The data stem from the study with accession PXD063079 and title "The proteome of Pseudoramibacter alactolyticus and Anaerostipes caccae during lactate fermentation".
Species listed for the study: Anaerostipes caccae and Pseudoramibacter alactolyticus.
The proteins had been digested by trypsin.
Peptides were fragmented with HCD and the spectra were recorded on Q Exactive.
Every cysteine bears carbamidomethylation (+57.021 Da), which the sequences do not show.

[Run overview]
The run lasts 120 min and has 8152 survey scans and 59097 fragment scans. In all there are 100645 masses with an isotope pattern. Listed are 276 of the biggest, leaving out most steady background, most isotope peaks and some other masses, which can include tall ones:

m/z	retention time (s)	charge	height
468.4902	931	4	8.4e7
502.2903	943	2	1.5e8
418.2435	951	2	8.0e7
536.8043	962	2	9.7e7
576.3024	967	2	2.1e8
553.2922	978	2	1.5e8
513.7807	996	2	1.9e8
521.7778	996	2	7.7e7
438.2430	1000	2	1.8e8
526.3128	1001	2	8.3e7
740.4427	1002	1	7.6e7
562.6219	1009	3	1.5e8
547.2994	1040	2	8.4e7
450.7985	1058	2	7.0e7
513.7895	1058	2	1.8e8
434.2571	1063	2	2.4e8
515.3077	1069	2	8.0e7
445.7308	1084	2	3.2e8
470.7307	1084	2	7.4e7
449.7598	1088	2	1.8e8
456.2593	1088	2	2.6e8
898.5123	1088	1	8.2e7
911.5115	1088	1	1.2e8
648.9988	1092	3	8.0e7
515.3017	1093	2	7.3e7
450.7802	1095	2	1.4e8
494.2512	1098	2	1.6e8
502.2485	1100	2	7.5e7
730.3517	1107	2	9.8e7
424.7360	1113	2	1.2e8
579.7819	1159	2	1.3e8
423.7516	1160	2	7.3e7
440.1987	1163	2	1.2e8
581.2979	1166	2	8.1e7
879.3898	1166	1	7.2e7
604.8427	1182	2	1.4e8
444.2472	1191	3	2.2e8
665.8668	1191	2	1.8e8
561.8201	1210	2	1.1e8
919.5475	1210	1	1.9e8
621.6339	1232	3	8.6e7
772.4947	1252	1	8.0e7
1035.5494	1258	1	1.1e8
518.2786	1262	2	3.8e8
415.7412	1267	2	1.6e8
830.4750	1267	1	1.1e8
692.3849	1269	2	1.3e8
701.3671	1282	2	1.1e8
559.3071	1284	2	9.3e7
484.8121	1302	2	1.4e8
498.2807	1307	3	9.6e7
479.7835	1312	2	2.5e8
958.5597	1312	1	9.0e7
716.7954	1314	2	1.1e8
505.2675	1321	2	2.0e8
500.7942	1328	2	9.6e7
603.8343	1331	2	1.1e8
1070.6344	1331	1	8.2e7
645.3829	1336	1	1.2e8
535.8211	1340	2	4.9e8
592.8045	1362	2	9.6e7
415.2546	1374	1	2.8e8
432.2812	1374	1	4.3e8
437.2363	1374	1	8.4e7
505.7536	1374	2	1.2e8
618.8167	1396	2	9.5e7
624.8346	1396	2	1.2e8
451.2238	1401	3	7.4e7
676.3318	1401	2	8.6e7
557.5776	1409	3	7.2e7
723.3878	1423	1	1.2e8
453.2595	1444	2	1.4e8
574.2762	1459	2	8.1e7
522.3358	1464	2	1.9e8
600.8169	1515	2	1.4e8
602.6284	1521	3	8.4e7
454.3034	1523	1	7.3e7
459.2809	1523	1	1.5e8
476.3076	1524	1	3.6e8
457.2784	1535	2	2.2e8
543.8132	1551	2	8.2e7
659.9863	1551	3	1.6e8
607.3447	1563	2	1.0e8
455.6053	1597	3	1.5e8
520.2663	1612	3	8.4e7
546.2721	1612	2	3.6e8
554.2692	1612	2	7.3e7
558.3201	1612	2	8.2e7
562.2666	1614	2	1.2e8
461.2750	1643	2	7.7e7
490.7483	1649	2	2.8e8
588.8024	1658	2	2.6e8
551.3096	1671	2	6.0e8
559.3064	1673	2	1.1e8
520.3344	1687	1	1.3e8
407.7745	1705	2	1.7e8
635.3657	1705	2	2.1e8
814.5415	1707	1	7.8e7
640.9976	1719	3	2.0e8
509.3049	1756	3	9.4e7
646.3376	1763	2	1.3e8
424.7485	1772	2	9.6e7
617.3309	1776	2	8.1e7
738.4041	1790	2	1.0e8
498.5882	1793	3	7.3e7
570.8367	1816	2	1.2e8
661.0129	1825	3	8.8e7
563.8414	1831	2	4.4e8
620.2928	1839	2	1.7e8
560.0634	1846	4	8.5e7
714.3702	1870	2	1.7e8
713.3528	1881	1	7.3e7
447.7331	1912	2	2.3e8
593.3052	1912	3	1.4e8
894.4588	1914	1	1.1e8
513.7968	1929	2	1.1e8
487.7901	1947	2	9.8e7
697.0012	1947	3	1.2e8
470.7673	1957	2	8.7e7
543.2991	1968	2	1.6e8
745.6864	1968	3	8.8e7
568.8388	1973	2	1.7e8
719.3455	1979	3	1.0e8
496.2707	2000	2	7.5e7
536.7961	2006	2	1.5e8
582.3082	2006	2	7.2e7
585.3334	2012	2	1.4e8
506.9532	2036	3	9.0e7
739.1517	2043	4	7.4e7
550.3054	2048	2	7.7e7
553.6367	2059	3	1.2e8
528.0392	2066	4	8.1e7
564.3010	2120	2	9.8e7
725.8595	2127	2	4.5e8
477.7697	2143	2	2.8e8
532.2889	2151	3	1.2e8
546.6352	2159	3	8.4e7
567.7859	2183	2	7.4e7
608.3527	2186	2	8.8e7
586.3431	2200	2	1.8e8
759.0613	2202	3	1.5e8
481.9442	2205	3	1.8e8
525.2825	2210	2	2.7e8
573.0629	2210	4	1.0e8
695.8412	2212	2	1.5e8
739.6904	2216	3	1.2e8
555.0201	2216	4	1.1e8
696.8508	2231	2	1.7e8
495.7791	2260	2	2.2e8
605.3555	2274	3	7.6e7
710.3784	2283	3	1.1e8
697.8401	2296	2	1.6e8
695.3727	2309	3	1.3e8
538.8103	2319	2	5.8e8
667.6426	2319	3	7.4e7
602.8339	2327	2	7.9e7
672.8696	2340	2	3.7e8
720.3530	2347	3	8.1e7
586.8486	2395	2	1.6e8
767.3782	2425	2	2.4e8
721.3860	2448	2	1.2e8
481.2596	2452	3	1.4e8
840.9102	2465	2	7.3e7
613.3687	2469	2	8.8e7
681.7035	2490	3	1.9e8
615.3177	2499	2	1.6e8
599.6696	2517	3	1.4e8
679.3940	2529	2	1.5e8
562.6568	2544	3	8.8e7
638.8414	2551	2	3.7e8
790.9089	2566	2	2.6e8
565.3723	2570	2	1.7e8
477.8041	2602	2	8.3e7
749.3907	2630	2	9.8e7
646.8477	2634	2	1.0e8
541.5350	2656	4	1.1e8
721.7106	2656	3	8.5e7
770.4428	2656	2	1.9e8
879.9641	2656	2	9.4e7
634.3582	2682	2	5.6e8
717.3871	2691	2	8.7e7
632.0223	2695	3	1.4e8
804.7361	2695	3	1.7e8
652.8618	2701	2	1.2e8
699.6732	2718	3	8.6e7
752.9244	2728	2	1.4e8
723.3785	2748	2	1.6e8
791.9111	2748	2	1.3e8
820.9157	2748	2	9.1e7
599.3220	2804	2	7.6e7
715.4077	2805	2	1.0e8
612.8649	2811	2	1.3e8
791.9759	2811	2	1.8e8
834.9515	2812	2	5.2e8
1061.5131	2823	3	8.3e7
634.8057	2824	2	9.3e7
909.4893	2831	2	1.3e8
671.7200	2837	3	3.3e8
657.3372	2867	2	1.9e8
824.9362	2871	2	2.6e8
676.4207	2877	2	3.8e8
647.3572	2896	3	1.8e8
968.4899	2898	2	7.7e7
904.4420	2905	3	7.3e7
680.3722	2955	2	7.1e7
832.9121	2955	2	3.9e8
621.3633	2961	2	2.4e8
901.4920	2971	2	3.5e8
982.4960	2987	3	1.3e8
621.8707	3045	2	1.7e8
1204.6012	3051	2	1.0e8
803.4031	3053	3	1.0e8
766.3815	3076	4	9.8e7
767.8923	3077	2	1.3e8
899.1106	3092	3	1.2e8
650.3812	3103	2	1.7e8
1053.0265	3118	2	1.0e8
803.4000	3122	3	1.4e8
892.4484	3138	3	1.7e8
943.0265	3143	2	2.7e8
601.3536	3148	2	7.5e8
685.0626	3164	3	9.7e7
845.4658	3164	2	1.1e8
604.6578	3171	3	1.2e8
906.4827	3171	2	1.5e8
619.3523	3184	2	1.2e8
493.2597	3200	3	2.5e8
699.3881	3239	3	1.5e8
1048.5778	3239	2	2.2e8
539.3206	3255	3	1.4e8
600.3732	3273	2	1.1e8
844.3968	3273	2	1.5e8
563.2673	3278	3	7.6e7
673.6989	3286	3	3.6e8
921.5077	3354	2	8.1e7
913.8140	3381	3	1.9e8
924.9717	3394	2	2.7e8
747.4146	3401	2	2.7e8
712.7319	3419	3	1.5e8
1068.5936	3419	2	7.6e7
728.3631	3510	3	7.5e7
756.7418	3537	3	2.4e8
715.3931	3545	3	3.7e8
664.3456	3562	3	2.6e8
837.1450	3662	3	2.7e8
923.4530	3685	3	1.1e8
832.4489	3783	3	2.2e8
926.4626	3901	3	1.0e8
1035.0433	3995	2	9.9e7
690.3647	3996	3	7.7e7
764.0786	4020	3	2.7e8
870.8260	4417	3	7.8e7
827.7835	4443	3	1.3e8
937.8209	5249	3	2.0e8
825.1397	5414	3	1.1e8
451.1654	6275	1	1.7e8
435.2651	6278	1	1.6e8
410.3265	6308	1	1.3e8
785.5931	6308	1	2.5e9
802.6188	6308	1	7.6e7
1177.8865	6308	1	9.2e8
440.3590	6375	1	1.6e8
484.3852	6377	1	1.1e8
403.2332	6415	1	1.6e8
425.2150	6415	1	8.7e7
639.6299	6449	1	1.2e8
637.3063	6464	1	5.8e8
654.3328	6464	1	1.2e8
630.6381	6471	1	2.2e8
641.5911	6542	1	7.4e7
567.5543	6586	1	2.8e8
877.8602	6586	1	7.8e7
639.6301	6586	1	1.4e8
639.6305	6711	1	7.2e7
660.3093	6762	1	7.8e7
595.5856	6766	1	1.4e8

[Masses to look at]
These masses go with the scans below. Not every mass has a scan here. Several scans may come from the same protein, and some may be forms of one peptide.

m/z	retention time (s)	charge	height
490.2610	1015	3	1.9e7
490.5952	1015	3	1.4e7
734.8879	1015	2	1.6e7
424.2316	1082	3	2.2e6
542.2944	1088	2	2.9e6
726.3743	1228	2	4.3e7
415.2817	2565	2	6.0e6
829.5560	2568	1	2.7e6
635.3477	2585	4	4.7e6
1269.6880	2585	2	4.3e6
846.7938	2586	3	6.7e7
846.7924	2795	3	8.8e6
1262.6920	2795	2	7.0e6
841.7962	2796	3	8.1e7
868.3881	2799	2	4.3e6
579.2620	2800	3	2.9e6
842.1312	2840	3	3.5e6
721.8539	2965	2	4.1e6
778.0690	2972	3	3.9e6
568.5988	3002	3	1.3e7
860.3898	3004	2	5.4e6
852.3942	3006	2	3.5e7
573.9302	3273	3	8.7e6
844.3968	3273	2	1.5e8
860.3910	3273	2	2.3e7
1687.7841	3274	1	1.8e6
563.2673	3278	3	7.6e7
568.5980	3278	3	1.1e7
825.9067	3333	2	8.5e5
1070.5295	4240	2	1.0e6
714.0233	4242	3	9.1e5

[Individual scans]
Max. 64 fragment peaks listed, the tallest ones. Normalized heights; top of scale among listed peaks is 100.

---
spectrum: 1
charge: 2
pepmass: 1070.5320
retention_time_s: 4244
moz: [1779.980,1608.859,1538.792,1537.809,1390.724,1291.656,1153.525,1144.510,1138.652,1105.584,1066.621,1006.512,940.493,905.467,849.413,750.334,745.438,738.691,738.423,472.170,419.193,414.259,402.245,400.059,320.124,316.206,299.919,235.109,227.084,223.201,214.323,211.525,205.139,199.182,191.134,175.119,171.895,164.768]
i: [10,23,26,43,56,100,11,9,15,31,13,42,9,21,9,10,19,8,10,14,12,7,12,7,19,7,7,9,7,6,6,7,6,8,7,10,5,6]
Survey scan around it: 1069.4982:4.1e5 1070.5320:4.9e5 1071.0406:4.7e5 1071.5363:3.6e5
Peaks accounted for: y1 = 175.119; y3 = 402.245; b5-18 = 472.170; y6 = 745.438; b7 = 750.334; b8 = 849.413; y7 = 905.467; y8 = 1006.512; y9 = 1105.584; y10 = 1291.656; y11 = 1390.724; y12 = 1537.809
ID: SSGEELFVWVTCPFVLNR (prob. 99%)
From: CRISPR-associated RAMP protein, Cmr4 family (cmr4, B0M910, Anaerostipes caccae)
Probable co-eluting peptide: DGFVIGEGAGVVVLETLEHAK (2+, m/z 1070.58): b3 = 320.124; b4 = 419.193; y10 = 1138.652; y16 = 1608.859

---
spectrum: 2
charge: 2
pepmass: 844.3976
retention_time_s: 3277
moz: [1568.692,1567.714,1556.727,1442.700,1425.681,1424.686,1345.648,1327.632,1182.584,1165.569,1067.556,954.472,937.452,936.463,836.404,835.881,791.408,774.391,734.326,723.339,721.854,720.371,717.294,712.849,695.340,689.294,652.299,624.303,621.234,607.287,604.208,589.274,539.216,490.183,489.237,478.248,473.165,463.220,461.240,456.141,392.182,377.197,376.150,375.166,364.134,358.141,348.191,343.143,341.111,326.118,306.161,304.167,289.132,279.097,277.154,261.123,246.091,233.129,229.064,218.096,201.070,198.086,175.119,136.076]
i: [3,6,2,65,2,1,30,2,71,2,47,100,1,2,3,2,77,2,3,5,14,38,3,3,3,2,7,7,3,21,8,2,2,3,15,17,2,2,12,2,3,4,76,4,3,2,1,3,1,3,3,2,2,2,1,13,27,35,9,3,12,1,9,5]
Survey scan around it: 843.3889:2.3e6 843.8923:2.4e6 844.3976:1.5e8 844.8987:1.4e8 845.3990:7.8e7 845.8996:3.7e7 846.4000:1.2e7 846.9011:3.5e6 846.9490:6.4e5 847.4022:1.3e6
Peaks accounted for: immonium Y = 136.076; y1 = 175.119; a2 = 218.096; b2-17 = 229.064; int. PY-28 = 233.129; b2 = 246.091; int. PY = 261.123; int. LY = 277.154; int. YD = 279.097; y2-17 = 289.132; y2 = 306.161; b3-17 = 326.118; b3 = 343.143; int. LYA = 348.191; int. NPY = 375.166; int. PYD = 376.150; y3 = 377.197; int. YDL = 392.182; int. DLYA = 463.220; y4 = 478.248; int. PYDL = 489.237; y5-18 = 589.274; b5-17 = 604.208; y5 = 607.287; b5 = 621.234; int. PYDLY = 652.299; y12-18^2 = 712.849; b6-17 = 717.294; y6 = 720.371; y12^2 = 721.854; int. PYDLYA = 723.339; y7 = 791.408; precursor-17^2 = 835.881; y8-18 = 936.463; y8-17 = 937.452; y8 = 954.472; y9 = 1067.556; y10 = 1182.584; y11-18 = 1327.632; y11 = 1345.648; y12-18 = 1424.686; y12-17 = 1425.681; y12 = 1442.700
ID: MNPYDLYALETAMR (prob. 99%)
From: Electron transfer flavoprotein small subunit (ANACAC_01351, B0MCQ9, Anaerostipes caccae)

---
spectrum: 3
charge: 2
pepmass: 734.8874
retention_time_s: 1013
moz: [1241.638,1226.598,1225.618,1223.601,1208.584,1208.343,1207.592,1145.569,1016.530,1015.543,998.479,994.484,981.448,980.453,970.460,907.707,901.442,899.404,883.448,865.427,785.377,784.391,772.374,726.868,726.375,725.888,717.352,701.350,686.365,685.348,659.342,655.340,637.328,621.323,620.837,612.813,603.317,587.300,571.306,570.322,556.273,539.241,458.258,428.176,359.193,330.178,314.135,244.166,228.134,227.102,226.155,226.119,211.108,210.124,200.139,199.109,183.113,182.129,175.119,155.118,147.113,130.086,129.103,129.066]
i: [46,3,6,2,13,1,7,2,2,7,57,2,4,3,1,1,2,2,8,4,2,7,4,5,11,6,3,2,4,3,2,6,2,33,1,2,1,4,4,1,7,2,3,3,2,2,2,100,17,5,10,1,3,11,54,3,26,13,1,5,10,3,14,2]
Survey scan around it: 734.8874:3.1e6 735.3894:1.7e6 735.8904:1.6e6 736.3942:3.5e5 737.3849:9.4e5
Peaks accounted for: y1-18 = 129.103; y1-17 = 130.086; y1 = 147.113; int. PE-28 = 199.109; a2 = 200.139; b2-18 = 210.124; b2-17 = 211.108; y2-18 = 226.155; int. PE = 227.102; b2 = 228.134; y2 = 244.166; int. PES = 314.135; int. SNK = 330.178; y3 = 359.193; int. PESN = 428.176; y4 = 458.258; int. PESNK = 556.273; y5 = 587.300; y11-17^2 = 612.813; y11^2 = 621.323; int. PESNKV = 655.340; precursor-18^2 = 725.888; precursor-17^2 = 726.375; b9-17 = 994.484; y9 = 1015.543; b11-18 = 1207.592; b11-17 = 1208.584; b11 = 1225.618; y11 = 1241.638
ID: QVPESNKVEVDPK (prob. 99%)
From: Electron transfer flavoprotein small subunit (ANACAC_01351, B0MCQ9, Anaerostipes caccae)

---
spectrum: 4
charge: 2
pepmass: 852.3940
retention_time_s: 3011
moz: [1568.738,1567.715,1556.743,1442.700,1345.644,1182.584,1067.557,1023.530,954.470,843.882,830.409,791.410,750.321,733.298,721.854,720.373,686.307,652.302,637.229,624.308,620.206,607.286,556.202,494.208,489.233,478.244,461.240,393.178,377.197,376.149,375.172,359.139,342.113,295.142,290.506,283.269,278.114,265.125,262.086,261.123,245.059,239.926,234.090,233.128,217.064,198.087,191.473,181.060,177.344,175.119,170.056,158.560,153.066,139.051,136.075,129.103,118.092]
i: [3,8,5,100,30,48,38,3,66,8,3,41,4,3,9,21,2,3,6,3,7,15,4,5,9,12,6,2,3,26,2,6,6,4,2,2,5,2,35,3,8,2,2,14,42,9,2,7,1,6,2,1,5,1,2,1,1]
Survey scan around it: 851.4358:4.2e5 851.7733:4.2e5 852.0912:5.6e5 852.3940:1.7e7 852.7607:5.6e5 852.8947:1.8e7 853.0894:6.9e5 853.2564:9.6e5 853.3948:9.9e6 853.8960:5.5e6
Compared with scan 2, the neutral mass is about 15.99 Da heavier. Shared peaks include that scan's y6, y7, y8, y9, y10, y11, y12 and y12^2. Moved by the same mass: scan 2's b2 to 262.086, b3 to 359.139, b5 to 637.229.
Peaks accounted for: immonium Y = 136.075; y1 = 175.119; b2-64 = 198.087; int. PY-28 = 233.128; a2 = 234.090; b2-17 = 245.059; int. PY = 261.123; b2 = 262.086; b3-64 = 295.142; b3-17 = 342.113; b3 = 359.139; int. PYD = 376.149; y3 = 377.197; y4 = 478.244; int. PYDL = 489.233; y5 = 607.286; b5-17 = 620.206; b5 = 637.229; int. PYDLY = 652.302; y6 = 720.373; y12^2 = 721.854; b6 = 750.321; y7 = 791.410; precursor-17^2 = 843.882; y8 = 954.470; y9 = 1067.557; y10 = 1182.584; y11 = 1345.644; y12 = 1442.700; y13 = 1556.743
ID: M(ox)NPYDLYALETAMR (prob. 99%)
From: Electron transfer flavoprotein small subunit (ANACAC_01351, B0MCQ9, Anaerostipes caccae)

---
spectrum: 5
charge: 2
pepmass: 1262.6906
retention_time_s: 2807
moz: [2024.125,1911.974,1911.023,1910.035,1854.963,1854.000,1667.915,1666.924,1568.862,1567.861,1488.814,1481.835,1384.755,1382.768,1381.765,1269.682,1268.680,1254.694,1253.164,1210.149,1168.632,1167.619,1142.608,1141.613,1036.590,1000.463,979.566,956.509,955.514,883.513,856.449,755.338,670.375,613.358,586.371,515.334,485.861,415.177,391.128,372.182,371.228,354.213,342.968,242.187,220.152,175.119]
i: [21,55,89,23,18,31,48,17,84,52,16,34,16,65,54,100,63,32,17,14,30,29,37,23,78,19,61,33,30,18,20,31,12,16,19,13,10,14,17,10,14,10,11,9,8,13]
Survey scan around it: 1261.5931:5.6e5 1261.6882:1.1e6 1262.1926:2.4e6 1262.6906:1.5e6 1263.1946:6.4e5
Peaks accounted for: y1 = 175.119; b2 = 242.187; b3 = 371.228; y4 = 515.334; y5 = 586.371; b5 = 613.358; b6 = 670.375; b8 = 856.449; b9 = 955.514; b9 iso1 = 956.509; y9 = 979.566; y10 = 1036.590; b11 = 1141.613; b11 iso1 = 1142.608; y11 = 1167.619; y11 iso1 = 1168.632; precursor-17^2 = 1253.164; b12 = 1254.694; y12 = 1268.680; y12 iso1 = 1269.682; y13 = 1381.765; y13 iso1 = 1382.768; y15 = 1567.861; y15 iso1 = 1568.862; y16 = 1666.924; y16 iso1 = 1667.915; y19 = 1910.035; y19 iso1 = 1911.023
ID: LKEELGGEVSVITMGPPQAAQVIR via the M+2 peak (prob. 99%)
From: Electron transfer flavoprotein small subunit (ANACAC_01351, B0MCQ9, Anaerostipes caccae)

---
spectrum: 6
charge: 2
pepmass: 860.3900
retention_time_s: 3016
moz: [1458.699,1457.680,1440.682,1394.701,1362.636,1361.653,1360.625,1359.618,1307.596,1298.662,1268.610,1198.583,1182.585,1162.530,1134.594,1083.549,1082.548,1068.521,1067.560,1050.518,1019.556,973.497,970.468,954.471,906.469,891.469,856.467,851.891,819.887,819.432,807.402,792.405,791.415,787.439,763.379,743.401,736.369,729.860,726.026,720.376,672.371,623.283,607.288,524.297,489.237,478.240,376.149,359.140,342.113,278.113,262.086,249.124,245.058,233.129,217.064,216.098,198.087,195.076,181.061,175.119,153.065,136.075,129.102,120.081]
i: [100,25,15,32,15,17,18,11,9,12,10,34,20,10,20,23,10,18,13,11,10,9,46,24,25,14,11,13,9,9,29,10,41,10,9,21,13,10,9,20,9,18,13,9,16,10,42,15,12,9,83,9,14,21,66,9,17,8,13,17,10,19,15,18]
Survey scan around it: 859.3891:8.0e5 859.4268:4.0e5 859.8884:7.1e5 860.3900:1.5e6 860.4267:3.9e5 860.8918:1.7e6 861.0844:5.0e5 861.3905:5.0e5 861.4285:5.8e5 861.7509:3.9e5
Relative to scan 4, the neutral mass is about 15.99 Da heavier. Shared peaks include scan 4's b2, b3 and y1. Moved by the same mass: scan 4's y5 to 623.283, y6 to 736.369, y7 to 807.402, y8 to 970.468, y9 to 1083.549.
Peaks accounted for: immonium Y = 136.075; y1 = 175.119; b2-64 = 198.087; b2-17 = 245.058; b2 = 262.086; b3-17 = 342.113; b3 = 359.140; int. PYD = 376.149; int. PYDL = 489.237; y5 = 623.283; y6-64 = 672.371; y12^2 = 729.860; y6 = 736.369; y7 = 807.402; precursor-17^2 = 851.891; y8-64 = 906.469; y8 = 970.468; y9-64 = 1019.556; y9 = 1083.549; y10 = 1198.583; y11 = 1361.653; y12-64 = 1394.701; y12-18 = 1440.682; y12 = 1458.699
ID: M(ox)NPYDLYALETAM(ox)R (prob. 99%)
From: Electron transfer flavoprotein small subunit (ANACAC_01351, B0MCQ9, Anaerostipes caccae)

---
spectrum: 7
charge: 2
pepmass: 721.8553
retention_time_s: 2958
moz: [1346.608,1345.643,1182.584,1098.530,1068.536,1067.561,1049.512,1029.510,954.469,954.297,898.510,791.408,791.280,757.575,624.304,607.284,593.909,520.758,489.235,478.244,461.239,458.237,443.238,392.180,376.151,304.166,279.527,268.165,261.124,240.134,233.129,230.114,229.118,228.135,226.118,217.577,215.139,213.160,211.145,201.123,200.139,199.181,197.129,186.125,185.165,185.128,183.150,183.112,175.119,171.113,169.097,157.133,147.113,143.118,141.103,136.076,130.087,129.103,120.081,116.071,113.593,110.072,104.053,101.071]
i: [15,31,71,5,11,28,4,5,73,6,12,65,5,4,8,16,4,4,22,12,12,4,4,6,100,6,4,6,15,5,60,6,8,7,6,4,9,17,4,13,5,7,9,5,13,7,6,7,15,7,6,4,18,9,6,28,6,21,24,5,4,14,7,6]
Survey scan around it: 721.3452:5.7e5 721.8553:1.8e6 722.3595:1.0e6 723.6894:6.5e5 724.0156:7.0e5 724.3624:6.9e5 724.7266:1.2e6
Compared with scan 2, the neutral mass is about 245.08 Da lighter. The peaks in common include scan 2's y1, y4, y5, y7, y8, y9, y10 and y11. Shifted by that mass: that scan's b5 to 376.151 (b3 here).
Peaks accounted for: immonium M = 104.053; immonium Y = 136.076; int. AL-28 = 157.133; y1 = 175.119; int. AL = 185.128; int. DL-28 = 201.123; int. DL = 229.118; a2 = 233.129; b2 = 261.124; b3 = 376.151; int. YDL = 392.180; a4 = 461.239; y4 = 478.244; b4 = 489.235; y5 = 607.284; y7 = 791.408; y8 = 954.469; y9 = 1067.561; y10 = 1182.584; y11 = 1345.643
ID: PYDLYALETAMR (prob. 99%)
From: Electron transfer flavoprotein small subunit (ANACAC_01351, B0MCQ9, Anaerostipes caccae)

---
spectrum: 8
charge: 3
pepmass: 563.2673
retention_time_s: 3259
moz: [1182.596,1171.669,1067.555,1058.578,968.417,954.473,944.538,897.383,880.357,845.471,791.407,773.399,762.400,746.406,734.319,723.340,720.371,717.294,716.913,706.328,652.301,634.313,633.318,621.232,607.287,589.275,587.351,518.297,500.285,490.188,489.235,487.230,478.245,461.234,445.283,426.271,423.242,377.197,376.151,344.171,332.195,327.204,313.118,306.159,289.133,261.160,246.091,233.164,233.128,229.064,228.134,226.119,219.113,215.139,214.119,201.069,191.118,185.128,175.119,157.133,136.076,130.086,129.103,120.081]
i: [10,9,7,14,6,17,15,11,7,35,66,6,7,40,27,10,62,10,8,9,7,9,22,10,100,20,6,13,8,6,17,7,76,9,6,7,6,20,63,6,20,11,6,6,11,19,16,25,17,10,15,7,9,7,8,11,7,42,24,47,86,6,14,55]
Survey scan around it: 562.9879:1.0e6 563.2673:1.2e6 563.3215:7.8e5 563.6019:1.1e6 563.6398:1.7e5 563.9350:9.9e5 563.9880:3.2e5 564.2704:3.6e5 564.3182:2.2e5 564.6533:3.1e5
The same neutral mass as scan 2, at another charge and at about the same time. The peaks in common include scan 2's y2, y3, y4, y5, y6, y7, y8 and y9.
Peaks accounted for: immonium Y = 136.076; int. AL-28 = 157.133; y1 = 175.119; int. AL = 185.128; b2-17 = 229.064; b2 = 246.091; y2-17 = 289.133; y2 = 306.159; int. PYD = 376.151; y3 = 377.197; y4 = 478.245; int. PYDL = 489.235; y5-18 = 589.275; y5 = 607.287; b5 = 621.232; int. PYDLY = 652.301; b6-17 = 717.294; y6 = 720.371; int. PYDLYA = 723.340; b6 = 734.319; y7-18 = 773.399; y7 = 791.407; b7-17 = 880.357; b7 = 897.383; y8 = 954.473; b8 = 968.417; y9 = 1067.555
ID: MNPYDLYALETAMR (prob. 99%)
From: Electron transfer flavoprotein small subunit (ANACAC_01351, B0MCQ9, Anaerostipes caccae)

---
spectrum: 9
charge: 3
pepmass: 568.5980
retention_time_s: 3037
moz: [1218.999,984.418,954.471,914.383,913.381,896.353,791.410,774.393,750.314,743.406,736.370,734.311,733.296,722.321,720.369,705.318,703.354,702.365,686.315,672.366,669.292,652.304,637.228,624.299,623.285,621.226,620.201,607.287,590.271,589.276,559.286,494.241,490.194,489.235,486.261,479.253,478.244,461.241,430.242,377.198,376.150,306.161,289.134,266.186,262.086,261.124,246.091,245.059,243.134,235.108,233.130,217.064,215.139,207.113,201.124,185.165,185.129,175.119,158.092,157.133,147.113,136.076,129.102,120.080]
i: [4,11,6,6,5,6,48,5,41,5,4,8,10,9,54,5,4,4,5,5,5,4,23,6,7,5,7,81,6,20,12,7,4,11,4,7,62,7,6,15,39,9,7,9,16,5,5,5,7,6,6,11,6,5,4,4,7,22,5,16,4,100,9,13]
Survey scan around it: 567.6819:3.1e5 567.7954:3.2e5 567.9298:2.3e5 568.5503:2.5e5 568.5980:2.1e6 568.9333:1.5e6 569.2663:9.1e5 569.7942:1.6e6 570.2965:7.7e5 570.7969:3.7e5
Same neutral mass as scan 4, in a different charge state and at about the same time. Shared peaks include that scan's b6, y1, y3, y4, y5, y6, y7 and y8.
Peaks accounted for: immonium Y = 136.076; int. AL-28 = 157.133; y1-17 = 158.092; y1 = 175.119; int. AL = 185.129; int. YA-28 = 207.113; int. LE-28 = 215.139; int. PY-28 = 233.130; int. YA = 235.108; int. LE = 243.134; b2-17 = 245.059; int. PY = 261.124; b2 = 262.086; y2-17 = 289.134; y2 = 306.161; int. PYD = 376.150; y3 = 377.198; y4 = 478.244; int. PYDL = 489.235; int. NPYD = 490.194; y5-18 = 589.276; y5 = 607.287; b5-17 = 620.201; b5 = 637.228; b6-64 = 686.315; y6-18 = 702.365; y6 = 720.369; a6 = 722.321; b6 = 750.314; y7 = 791.410; b7-17 = 896.353; b7 = 913.381; y8 = 954.471; b8 = 984.418
ID: M(ox)NPYDLYALETAMR (prob. 99%)
From: Electron transfer flavoprotein small subunit (ANACAC_01351, B0MCQ9, Anaerostipes caccae)

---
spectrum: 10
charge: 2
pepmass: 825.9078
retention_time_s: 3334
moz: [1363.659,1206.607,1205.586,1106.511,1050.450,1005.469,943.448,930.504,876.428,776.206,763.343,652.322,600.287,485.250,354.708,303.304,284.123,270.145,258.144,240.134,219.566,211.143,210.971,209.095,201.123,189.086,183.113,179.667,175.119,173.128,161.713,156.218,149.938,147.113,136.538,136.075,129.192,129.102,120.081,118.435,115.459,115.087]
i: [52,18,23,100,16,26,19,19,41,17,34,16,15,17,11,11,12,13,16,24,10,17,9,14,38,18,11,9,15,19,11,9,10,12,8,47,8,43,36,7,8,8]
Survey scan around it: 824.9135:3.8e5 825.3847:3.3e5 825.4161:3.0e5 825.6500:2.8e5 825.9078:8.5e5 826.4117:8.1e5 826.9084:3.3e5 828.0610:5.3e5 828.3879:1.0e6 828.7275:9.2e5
Peaks accounted for: immonium F = 120.081; immonium Y = 136.075; int. TV-28 = 173.128; y1 = 175.119; int. TV-18 = 183.113; b2 = 189.086; int. TV = 201.123; int. TVG-18 = 240.134; int. TVG = 258.144; b3-18 = 270.145; y3 = 485.250; y4 = 600.287; y5 = 763.343; y6 = 876.428; y7 = 1005.469; y8 = 1106.511; y9 = 1205.586; y11 = 1363.659
ID: STVGTVTEIYDYFR (prob. 99%)
From: UvrABC system protein A (uvrA, B0MH31, Anaerostipes caccae)

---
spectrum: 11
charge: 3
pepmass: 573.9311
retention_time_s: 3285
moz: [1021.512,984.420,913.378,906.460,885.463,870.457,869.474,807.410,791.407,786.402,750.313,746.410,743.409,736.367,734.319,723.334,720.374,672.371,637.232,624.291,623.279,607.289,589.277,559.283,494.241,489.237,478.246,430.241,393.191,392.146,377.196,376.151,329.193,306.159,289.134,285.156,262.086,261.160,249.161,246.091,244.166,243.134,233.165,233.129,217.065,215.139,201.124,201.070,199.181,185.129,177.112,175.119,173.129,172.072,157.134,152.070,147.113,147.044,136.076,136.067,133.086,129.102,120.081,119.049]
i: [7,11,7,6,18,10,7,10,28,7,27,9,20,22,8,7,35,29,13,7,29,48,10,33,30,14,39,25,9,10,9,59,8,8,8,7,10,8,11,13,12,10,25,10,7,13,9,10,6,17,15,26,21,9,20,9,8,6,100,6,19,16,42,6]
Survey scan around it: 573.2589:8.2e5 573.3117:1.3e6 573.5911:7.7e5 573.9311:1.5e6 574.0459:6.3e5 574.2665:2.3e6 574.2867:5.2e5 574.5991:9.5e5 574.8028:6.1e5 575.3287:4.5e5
The same neutral mass as scan 6, at another charge, but 4 min later. The peaks in common include scan 6's b2, y1, y5, y6 and y7.
Peaks accounted for: immonium Y = 136.076; y1 = 175.119; b2 = 262.086; y3-64 = 329.193; int. PYD = 376.151; y3 = 393.191; y4-64 = 430.241; int. PYDL = 489.237; y4 = 494.241; y5-64 = 559.283; y5 = 623.279; b5 = 637.232; y6-64 = 672.371; int. PYDLYA = 723.334; y6 = 736.367; y7-64 = 743.409; b6 = 750.313; y7 = 807.410; b7 = 913.378; b8 = 984.420
ID: M(ox)NPYDLYALETAM(ox)R (prob. 98%)
From: Electron transfer flavoprotein small subunit (ANACAC_01351, B0MCQ9, Anaerostipes caccae)

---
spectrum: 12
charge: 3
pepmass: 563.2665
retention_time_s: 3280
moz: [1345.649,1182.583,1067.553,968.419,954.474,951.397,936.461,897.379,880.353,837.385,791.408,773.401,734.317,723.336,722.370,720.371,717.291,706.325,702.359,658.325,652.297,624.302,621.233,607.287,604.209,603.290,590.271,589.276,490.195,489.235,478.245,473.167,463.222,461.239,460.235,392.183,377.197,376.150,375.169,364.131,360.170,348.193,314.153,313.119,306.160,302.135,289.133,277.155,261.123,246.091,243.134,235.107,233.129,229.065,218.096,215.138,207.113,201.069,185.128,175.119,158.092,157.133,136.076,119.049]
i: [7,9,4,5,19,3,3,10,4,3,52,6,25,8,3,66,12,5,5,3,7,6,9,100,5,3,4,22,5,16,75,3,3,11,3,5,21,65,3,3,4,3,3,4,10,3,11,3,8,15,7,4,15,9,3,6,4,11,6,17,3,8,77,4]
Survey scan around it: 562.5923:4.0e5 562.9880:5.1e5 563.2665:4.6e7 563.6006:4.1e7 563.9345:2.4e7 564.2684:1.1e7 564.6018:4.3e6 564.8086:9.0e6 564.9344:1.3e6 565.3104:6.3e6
The same precursor as scan 8 and at about the same time. The peaks in common include that scan's y2, y3, y4, y5, y6, y7, y8 and y9.
Peaks accounted for: immonium Y = 136.076; int. AL-28 = 157.133; y1-17 = 158.092; y1 = 175.119; int. AL = 185.128; int. YA-28 = 207.113; int. LE-28 = 215.138; a2 = 218.096; b2-17 = 229.065; int. PY-28 = 233.129; int. YA = 235.107; int. LE = 243.134; b2 = 246.091; int. PY = 261.123; int. LY = 277.155; y2-17 = 289.133; int. ETA = 302.135; y2 = 306.160; int. LYA = 348.193; y3-17 = 360.170; int. NPY = 375.169; int. PYD = 376.150; y3 = 377.197; int. YDL = 392.183; y4-18 = 460.235; int. DLYA = 463.222; y4 = 478.245; int. PYDL = 489.235; int. NPYD = 490.195; y5-18 = 589.276; b5-17 = 604.209; y5 = 607.287; b5 = 621.233; int. PYDLY = 652.297; y6-18 = 702.359; a6 = 706.325; b6-17 = 717.291; y6 = 720.371; int. PYDLYA = 723.336; b6 = 734.317; y7-18 = 773.401; y7 = 791.408; b7-17 = 880.353; b7 = 897.379; y8-18 = 936.461; b8-17 = 951.397; y8 = 954.474; b8 = 968.419; y9 = 1067.553; y10 = 1182.583; y11 = 1345.649
ID: MNPYDLYALETAMR (prob. 99%)
From: Electron transfer flavoprotein small subunit (ANACAC_01351, B0MCQ9, Anaerostipes caccae)

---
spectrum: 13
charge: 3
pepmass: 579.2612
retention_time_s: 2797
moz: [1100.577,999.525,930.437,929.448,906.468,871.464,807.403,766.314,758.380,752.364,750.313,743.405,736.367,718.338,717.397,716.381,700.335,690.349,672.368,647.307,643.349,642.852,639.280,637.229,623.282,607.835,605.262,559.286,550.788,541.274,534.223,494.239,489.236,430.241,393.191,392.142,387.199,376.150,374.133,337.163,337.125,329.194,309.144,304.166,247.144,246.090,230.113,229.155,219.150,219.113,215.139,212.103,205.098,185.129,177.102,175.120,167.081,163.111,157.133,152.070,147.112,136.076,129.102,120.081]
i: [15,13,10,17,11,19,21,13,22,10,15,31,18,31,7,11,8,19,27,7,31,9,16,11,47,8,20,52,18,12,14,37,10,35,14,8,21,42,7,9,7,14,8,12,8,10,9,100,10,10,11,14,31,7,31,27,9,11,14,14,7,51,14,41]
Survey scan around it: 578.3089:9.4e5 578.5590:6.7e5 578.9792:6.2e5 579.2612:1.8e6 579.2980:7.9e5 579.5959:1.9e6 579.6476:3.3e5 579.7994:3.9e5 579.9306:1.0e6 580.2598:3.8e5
Peaks accounted for: immonium Y = 136.076; y1 = 175.120; y3^2 = 205.098; b2 = 246.090; y9-18^2 = 541.274; b5 = 637.229; y5 = 639.280; b6 = 750.313; y6 = 752.364
ID: MNP(ox)YDLYALETAM(diox)R (prob. 30%); or M(ox)NPYDLYALETAM(diox)R (prob. 10%); or another sequence or form (prob. 60%)
These differ only in where the modification sits.
From: Electron transfer flavoprotein small subunit (ANACAC_01351, B0MCQ9, Anaerostipes caccae), if the peptide is right

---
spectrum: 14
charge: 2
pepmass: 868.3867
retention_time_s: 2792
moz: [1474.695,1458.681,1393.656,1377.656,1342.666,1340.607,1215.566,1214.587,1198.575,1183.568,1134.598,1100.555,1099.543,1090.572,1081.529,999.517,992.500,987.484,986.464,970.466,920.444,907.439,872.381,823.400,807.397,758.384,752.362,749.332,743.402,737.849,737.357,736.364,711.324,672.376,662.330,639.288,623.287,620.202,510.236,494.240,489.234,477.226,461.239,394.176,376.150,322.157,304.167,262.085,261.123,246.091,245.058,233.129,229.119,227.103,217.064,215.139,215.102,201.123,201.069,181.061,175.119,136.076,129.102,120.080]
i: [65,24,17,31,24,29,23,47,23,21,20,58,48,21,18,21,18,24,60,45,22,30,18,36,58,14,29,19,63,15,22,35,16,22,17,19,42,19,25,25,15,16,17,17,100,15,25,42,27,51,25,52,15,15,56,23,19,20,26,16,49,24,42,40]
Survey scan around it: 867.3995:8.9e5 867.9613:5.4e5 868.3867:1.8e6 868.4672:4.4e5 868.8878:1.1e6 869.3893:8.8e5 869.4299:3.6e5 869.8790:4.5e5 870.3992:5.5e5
Relative to scan 11, this peptide measures about 15.99 Da heavier. Recurring here: that scan's b2 and y1. Shifted by that mass: scan 11's y4 to 510.236, y6 to 752.362, y7 to 823.400.
Peaks accounted for: immonium Y = 136.076; y1 = 175.119; b2-17 = 245.058; b2 = 262.085; int. PYD = 376.150; int. PYDL = 489.234; y4 = 510.236; b5-17 = 620.202; y5 = 639.288; y12^2 = 737.849; y6 = 752.362; y7 = 823.400; y8 = 986.464; y9-18 = 1081.529; y9 = 1099.543; y9 iso1 = 1100.555; y10 = 1214.587; y11 = 1377.656; y12 = 1474.695
ID: M(ox)NPYDLYALETAM(diox)R (prob. 85%); or another sequence or form (prob. 15%)
From: Electron transfer flavoprotein small subunit (ANACAC_01351, B0MCQ9, Anaerostipes caccae)

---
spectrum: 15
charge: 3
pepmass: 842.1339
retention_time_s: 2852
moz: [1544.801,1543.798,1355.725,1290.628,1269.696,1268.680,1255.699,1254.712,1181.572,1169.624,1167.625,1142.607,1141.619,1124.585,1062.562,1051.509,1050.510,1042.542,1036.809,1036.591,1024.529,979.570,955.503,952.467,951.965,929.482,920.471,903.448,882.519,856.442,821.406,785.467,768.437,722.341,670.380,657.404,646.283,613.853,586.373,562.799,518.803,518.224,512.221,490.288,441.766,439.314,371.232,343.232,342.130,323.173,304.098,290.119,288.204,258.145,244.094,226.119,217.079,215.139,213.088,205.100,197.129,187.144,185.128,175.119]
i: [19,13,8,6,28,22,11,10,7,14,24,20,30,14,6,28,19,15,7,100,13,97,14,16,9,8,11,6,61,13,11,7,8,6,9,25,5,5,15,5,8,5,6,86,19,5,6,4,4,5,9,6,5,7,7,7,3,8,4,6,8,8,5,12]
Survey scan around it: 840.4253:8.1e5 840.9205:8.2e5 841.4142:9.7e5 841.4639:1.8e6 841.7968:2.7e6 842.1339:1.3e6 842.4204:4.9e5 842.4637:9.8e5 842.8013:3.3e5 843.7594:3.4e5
Peaks accounted for: y1 = 175.119; int. IT-28 = 187.144; int. IT-18 = 197.129; int. IT = 215.139; int. PQ = 226.119; int. GGE = 244.094; int. KE = 258.145; y2 = 288.204; int. TMG = 290.119; int. PPQ = 323.173; a3 = 343.232; b3 = 371.232; y8^2 = 441.766; y9^2 = 490.288; y10^2 = 518.803; b11-17^2 = 562.799; y5 = 586.373; y6 = 657.404; b6 = 670.380; y7-17 = 768.437; y7 = 785.467; b8 = 856.442; y8 = 882.519; b9 = 955.503; y9 = 979.570; b10-18 = 1024.529; y10 = 1036.591; b10 = 1042.542; b11-17 = 1124.585; b11 = 1141.619; y11 = 1167.625; b12 = 1254.712; y12 = 1268.680; b13 = 1355.725; b15 = 1543.798; b15 iso1 = 1544.801
ID: LKEELGGEVSVITMGPPQAAQVIR via the M+2 peak (prob. 99%)
From: Electron transfer flavoprotein small subunit (ANACAC_01351, B0MCQ9, Anaerostipes caccae)

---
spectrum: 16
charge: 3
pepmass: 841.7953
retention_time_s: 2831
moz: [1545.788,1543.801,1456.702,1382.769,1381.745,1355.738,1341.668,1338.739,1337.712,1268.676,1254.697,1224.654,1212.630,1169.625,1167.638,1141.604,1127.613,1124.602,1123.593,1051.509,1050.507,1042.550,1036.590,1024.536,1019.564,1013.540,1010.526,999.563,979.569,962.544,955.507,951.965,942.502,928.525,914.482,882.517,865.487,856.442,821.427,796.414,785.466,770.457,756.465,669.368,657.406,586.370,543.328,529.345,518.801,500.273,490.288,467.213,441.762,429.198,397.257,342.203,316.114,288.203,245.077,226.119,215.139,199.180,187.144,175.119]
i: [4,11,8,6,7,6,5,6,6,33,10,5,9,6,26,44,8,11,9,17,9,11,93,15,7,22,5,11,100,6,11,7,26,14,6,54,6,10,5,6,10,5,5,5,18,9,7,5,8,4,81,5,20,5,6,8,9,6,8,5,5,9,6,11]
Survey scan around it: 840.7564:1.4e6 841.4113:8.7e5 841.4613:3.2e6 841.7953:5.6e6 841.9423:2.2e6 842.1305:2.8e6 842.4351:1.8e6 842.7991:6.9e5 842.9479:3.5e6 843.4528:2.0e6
Peaks accounted for: y1 = 175.119; int. IT-28 = 187.144; int. IT = 215.139; int. PQ = 226.119; y2 = 288.203; int. EELG = 429.198; y8^2 = 441.762; y9^2 = 490.288; b4 = 500.273; y10^2 = 518.801; y5 = 586.370; y6 = 657.406; b13-18^2 = 669.368; y7 = 785.466; b8 = 856.442; y8-17 = 865.487; y8 = 882.517; b9 = 955.507; y9-17 = 962.544; y9 = 979.569; y10-17 = 1019.564; b10-18 = 1024.536; y10 = 1036.590; b10 = 1042.550; b11-18 = 1123.593; b11-18 iso1 = 1124.602; b11 = 1141.604; y11 = 1167.638; b12 = 1254.697; y12 = 1268.676; b13 = 1355.738; b15 = 1543.801
ID: LKEELGGEVSVITMGPPQAAQVIR via the M+1 peak (prob. 99%)
From: Electron transfer flavoprotein small subunit (ANACAC_01351, B0MCQ9, Anaerostipes caccae)

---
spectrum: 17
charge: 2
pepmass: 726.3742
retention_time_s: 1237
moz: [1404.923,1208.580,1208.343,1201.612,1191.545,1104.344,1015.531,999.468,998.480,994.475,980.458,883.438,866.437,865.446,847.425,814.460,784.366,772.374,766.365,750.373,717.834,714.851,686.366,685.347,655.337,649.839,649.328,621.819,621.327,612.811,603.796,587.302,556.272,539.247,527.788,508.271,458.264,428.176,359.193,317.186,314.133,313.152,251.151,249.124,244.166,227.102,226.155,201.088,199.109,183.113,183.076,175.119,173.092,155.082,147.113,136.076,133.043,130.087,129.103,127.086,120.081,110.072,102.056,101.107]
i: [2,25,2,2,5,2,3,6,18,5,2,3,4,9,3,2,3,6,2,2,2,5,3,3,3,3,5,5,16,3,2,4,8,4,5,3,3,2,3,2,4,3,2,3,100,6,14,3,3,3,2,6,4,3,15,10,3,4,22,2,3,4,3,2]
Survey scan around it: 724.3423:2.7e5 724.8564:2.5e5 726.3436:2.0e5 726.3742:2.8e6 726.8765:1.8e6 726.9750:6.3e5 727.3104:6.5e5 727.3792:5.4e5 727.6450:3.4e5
Against scan 3, the neutral mass is about 17.03 Da lighter. Shared peaks include scan 3's y1, y2, y3, y4, y5, y9 and y11^2. Moved by the same mass: that scan's b11 to 1208.580.
Peaks accounted for: immonium K = 101.107; immonium E = 102.056; y1-18 = 129.103; y1-17 = 130.087; y1 = 147.113; a2 = 183.113; int. PE-28 = 199.109; y2-18 = 226.155; int. PE = 227.102; y2 = 244.166; int. PES = 314.133; y3 = 359.193; int. PESN = 428.176; y4 = 458.264; y9^2 = 508.271; int. PESNK = 556.272; y5 = 587.302; y11-17^2 = 612.811; y11^2 = 621.327; int. PESNKV = 655.337; y6 = 686.366; b7 = 766.365; y7 = 814.460; b8-18 = 847.425; b8 = 865.446; b9 = 994.475; y9 = 1015.531; b11-17 = 1191.545; b11 = 1208.580
ID: (pyro)-QVPESNKVEVDPK (prob. 99%)
From: Electron transfer flavoprotein small subunit (ANACAC_01351, B0MCQ9, Anaerostipes caccae)

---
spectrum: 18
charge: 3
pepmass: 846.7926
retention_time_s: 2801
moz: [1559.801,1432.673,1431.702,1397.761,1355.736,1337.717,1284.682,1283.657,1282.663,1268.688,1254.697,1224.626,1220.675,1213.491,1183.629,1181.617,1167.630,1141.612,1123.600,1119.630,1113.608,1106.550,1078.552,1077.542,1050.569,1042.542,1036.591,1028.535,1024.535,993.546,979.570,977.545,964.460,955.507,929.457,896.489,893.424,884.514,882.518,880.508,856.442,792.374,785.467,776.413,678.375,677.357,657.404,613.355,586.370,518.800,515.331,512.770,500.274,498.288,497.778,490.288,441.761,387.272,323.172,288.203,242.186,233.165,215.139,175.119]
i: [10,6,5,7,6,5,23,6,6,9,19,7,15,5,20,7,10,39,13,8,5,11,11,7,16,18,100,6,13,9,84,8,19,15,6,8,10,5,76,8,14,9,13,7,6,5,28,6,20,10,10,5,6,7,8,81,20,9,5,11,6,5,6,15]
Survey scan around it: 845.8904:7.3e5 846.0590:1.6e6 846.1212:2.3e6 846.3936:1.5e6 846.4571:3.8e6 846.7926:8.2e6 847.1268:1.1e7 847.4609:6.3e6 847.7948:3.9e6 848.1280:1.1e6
Peaks accounted for: y1 = 175.119; int. IT = 215.139; b2 = 242.186; y2 = 288.203; int. PPQ = 323.172; y3 = 387.272; y8^2 = 441.761; y9^2 = 490.288; b4 = 500.274; b10-18^2 = 512.770; y4 = 515.331; y10^2 = 518.800; y5 = 586.370; b5 = 613.355; y6 = 657.404; b13^2 = 678.375; y7 = 785.467; b8 = 856.442; y8 = 882.518; b9 = 955.507; y9 = 979.570; b10-18 = 1024.535; y10 = 1036.591; b10 = 1042.542; y11-64 = 1119.630; b11-18 = 1123.600; b11 = 1141.612; y11 = 1183.629; y12-64 = 1220.675; b12 = 1254.697; y12 = 1284.682; b13 = 1355.736; y13 = 1397.761; b15 = 1559.801
ID: LKEELGGEVSVITM(ox)GPPQAAQVIR (prob. 99%)
From: Electron transfer flavoprotein small subunit (ANACAC_01351, B0MCQ9, Anaerostipes caccae)

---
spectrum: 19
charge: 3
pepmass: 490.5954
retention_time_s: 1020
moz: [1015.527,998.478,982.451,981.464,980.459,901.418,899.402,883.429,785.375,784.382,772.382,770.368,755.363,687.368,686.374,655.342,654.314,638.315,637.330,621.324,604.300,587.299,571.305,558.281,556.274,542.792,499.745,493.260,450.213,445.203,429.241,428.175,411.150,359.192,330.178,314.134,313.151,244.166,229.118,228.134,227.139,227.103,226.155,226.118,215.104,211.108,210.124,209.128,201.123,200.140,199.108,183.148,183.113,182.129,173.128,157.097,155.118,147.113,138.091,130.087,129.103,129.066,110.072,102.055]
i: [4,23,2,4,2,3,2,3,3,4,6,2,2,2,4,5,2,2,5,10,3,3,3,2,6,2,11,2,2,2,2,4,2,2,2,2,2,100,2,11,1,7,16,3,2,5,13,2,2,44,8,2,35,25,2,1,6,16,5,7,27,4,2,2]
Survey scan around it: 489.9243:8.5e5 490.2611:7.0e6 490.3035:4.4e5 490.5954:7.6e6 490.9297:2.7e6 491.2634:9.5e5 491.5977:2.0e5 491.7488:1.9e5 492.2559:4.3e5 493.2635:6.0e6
Peaks accounted for: immonium E = 102.055; y1-18 = 129.103; y1-17 = 130.087; y1 = 147.113; int. PE-28 = 199.108; a2 = 200.140; int. VE-28 = 201.123; b2-18 = 210.124; b2-17 = 211.108; int. VD = 215.104; y2-18 = 226.155; int. PE = 227.103; y2-17 = 227.139; b2 = 228.134; int. VE = 229.118; y2 = 244.166; int. PES = 314.134; int. SNK = 330.178; y3 = 359.192; int. PESN = 428.175; int. PESNK = 556.274; y5 = 587.299; b11-18^2 = 604.300; y11^2 = 621.324; int. PESNKV = 655.342; y6 = 686.374
ID: QVPESNKVEVDPK via the M+1 peak (prob. 99%)
From: Electron transfer flavoprotein small subunit (ANACAC_01351, B0MCQ9, Anaerostipes caccae)

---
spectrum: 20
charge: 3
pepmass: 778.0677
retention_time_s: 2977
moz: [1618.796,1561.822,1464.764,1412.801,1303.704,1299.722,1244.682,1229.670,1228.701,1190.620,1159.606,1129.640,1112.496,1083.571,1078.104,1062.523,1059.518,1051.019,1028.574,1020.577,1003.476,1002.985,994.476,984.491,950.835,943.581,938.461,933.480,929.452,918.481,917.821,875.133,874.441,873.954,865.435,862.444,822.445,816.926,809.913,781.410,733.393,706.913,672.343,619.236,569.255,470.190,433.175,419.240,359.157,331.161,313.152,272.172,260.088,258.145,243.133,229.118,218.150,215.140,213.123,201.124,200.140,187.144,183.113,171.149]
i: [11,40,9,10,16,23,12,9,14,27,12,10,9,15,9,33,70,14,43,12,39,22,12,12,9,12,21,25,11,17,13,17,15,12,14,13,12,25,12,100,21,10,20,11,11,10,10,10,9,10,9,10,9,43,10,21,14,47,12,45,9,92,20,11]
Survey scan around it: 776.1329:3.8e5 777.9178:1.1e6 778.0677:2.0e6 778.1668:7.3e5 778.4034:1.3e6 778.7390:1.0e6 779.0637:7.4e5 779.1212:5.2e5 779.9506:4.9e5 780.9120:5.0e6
Peaks accounted for: a2 = 187.144; b2 = 215.140; int. LE = 243.133; int. KE = 258.145; y2 = 272.172; y3 = 419.240; y14^2 = 809.913; y7 = 862.444; y16-18^2 = 929.452; y8 = 933.480; y16^2 = 938.461; y17-17^2 = 994.476; y17^2 = 1002.985; y18-17^2 = 1051.019; y18^2 = 1059.518; y9 = 1062.523; y10 = 1190.620; y11 = 1303.704
ID: TILEEQGEEIKEAESNIFPR (prob. 90%)
From: CRISPR-associated RAMP protein, Cmr4 family (cmr4, B0M910, Anaerostipes caccae)

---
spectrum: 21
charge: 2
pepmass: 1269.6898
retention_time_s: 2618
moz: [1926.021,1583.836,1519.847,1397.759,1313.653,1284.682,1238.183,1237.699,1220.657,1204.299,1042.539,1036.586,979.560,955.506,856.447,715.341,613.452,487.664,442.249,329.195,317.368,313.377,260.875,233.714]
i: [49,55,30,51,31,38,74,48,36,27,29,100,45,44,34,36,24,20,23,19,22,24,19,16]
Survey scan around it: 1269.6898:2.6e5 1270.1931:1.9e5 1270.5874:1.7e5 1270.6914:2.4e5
Same neutral mass as scan 18, in a different charge state, but 3 min earlier. The peaks in common include scan 18's b8, b9, b10, y9, y10, y12 and y13.
Peaks accounted for: b8 = 856.447; b9 = 955.506; y9 = 979.560; y10 = 1036.586; b10 = 1042.539; y12 = 1284.682; y13 = 1397.759; y15-64 = 1519.847; y15 = 1583.836; y19 = 1926.021
ID: LKEELGGEVSVITM(ox)GPPQAAQVIR (prob. 90%)
From: Electron transfer flavoprotein small subunit (ANACAC_01351, B0MCQ9, Anaerostipes caccae)

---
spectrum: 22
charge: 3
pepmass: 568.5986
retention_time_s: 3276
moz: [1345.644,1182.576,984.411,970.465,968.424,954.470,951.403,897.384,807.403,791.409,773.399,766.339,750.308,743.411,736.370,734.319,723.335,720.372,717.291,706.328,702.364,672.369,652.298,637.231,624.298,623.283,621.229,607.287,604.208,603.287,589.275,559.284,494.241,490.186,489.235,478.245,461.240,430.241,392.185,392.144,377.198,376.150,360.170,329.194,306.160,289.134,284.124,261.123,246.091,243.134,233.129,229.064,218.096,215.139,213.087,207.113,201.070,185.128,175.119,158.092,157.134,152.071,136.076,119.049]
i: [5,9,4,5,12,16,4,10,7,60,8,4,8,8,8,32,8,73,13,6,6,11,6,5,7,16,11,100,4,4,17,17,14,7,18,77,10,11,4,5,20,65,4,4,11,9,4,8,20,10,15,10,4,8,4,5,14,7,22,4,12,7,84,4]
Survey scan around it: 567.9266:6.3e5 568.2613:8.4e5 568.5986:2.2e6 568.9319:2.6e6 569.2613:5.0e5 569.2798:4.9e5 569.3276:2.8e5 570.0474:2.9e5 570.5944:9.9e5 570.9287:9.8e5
The same neutral mass as scan 4, in a different charge state, but 4 min later. Recurring here: scan 4's y3, y4, y5, y6, y7, y8, y10 and y11.
Peaks accounted for: immonium Y = 136.076; int. AL-28 = 157.134; y1-17 = 158.092; y1 = 175.119; int. AL = 185.128; int. LE-28 = 215.139; int. PY-28 = 233.129; int. LE = 243.134; int. PY = 261.123; y2-17 = 289.134; y2 = 306.160; y3-17 = 360.170; int. PYD = 376.150; y3 = 377.198; int. YDL = 392.185; y4 = 478.245; int. PYDL = 489.235; y5-18 = 589.275; y5 = 607.287; b5 = 637.231; int. PYDLY = 652.298; y6-18 = 702.364; y6 = 720.372; int. PYDLYA = 723.335; b6 = 750.308; y7-18 = 773.399; y7 = 791.409; y8 = 954.470; b8 = 984.411; y10 = 1182.576; y11 = 1345.644
ID: M(ox)NPYDLYALETAMR (prob. 80%); or MNP(ox)YDLYALETAMR (prob. 20%)
These differ only in where the modification sits.
From: Electron transfer flavoprotein small subunit (ANACAC_01351, B0MCQ9, Anaerostipes caccae)

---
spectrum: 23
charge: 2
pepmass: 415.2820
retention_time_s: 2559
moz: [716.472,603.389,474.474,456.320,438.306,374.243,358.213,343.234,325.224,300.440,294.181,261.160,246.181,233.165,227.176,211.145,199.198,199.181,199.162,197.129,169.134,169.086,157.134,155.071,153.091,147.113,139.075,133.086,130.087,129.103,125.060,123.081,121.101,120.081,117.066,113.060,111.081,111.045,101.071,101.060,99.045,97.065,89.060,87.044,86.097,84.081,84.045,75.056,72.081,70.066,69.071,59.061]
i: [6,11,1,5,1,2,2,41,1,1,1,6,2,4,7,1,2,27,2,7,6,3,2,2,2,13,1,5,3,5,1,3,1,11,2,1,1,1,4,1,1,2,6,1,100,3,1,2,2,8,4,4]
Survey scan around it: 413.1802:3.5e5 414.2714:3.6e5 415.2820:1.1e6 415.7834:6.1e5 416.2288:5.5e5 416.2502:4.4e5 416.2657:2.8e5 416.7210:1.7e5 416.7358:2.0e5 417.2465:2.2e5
Peaks accounted for: immonium P = 70.066; immonium V = 72.081; immonium K-17 = 84.081; immonium L/I = 86.097; immonium F = 120.081; y1-18 = 129.103; y1-17 = 130.087; y1 = 147.113; int. PV-28 = 169.134; int. PV = 197.129; a2 = 199.181; int. LP = 211.145; b2 = 227.176; int. LF-28 = 233.165; y2 = 246.181; int. LF = 261.160; y3-18 = 325.224; y3 = 343.234; int. FLP = 358.213; b3 = 374.243; y4-18 = 438.306; y4 = 456.320; y5 = 603.389; y6 = 716.472
ID: ILFLPVK (prob. 99%)
From: CRISPR-associated RAMP protein, Cmr4 family (cmr4, B0M910, Anaerostipes caccae)

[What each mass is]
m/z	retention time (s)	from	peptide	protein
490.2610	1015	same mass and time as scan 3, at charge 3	QVPESNKVEVDPK	Electron transfer flavoprotein small subunit (B0MCQ9)
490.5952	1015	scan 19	QVPESNKVEVDPK via the M+1 peak	Electron transfer flavoprotein small subunit (B0MCQ9)
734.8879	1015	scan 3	QVPESNKVEVDPK	Electron transfer flavoprotein small subunit (B0MCQ9)
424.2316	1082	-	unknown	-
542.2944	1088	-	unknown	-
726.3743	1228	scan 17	(pyro)-QVPESNKVEVDPK	Electron transfer flavoprotein small subunit (B0MCQ9)
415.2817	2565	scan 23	ILFLPVK	cmr4
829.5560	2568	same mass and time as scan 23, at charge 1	ILFLPVK	cmr4
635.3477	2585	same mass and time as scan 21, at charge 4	LKEELGGEVSVITM(ox)GPPQAAQVIR	Electron transfer flavoprotein small subunit (B0MCQ9)
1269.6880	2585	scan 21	LKEELGGEVSVITM(ox)GPPQAAQVIR	Electron transfer flavoprotein small subunit (B0MCQ9)
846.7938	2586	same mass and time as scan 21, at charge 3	LKEELGGEVSVITM(ox)GPPQAAQVIR	Electron transfer flavoprotein small subunit (B0MCQ9)
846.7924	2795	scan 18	LKEELGGEVSVITM(ox)GPPQAAQVIR	Electron transfer flavoprotein small subunit (B0MCQ9)
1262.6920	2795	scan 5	LKEELGGEVSVITMGPPQAAQVIR via the M+2 peak	Electron transfer flavoprotein small subunit (B0MCQ9)
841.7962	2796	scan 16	LKEELGGEVSVITMGPPQAAQVIR via the M+1 peak	Electron transfer flavoprotein small subunit (B0MCQ9)
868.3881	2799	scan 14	M(ox)NPYDLYALETAM(diox)R	Electron transfer flavoprotein small subunit (B0MCQ9)
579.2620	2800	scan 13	MNP(ox)YDLYALETAM(diox)R (only a guess)	Electron transfer flavoprotein small subunit (B0MCQ9), if the peptide is right
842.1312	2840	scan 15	LKEELGGEVSVITMGPPQAAQVIR via the M+2 peak	Electron transfer flavoprotein small subunit (B0MCQ9)
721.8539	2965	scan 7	PYDLYALETAMR	Electron transfer flavoprotein small subunit (B0MCQ9)
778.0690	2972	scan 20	TILEEQGEEIKEAESNIFPR	cmr4
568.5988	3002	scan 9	M(ox)NPYDLYALETAMR	Electron transfer flavoprotein small subunit (B0MCQ9)
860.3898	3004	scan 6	M(ox)NPYDLYALETAM(ox)R	Electron transfer flavoprotein small subunit (B0MCQ9)
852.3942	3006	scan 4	M(ox)NPYDLYALETAMR	Electron transfer flavoprotein small subunit (B0MCQ9)
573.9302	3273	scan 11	M(ox)NPYDLYALETAM(ox)R	Electron transfer flavoprotein small subunit (B0MCQ9)
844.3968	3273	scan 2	MNPYDLYALETAMR	Electron transfer flavoprotein small subunit (B0MCQ9)
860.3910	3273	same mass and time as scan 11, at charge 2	M(ox)NPYDLYALETAM(ox)R	Electron transfer flavoprotein small subunit (B0MCQ9)
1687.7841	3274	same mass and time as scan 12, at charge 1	MNPYDLYALETAMR	Electron transfer flavoprotein small subunit (B0MCQ9)
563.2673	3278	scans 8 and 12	MNPYDLYALETAMR	Electron transfer flavoprotein small subunit (B0MCQ9)
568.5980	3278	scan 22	M(ox)NPYDLYALETAMR (site uncertain)	Electron transfer flavoprotein small subunit (B0MCQ9)
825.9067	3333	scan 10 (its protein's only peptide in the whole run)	STVGTVTEIYDYFR	uvrA (rests on one peptide)
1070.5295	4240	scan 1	SSGEELFVWVTCPFVLNR	cmr4
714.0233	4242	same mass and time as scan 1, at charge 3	SSGEELFVWVTCPFVLNR	cmr4

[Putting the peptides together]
- Scans 1, 20 and 23: 3 peptides of CRISPR-associated RAMP protein, Cmr4 family (cmr4, B0M910, Anaerostipes caccae). These scans cover residues 67-91 and 237-256 of its 285 residues.
- Scans 2, 3, 4, 5, 6, 7, 8, 9, 11, 12, 14, 15, 16, 17, 18, 19, 21 and 22: 4 peptides of Electron transfer flavoprotein small subunit (ANACAC_01351, B0MCQ9, Anaerostipes caccae). These scans cover residues 33-45 and 58-95 of its 286 residues. Scan 13 may belong here too.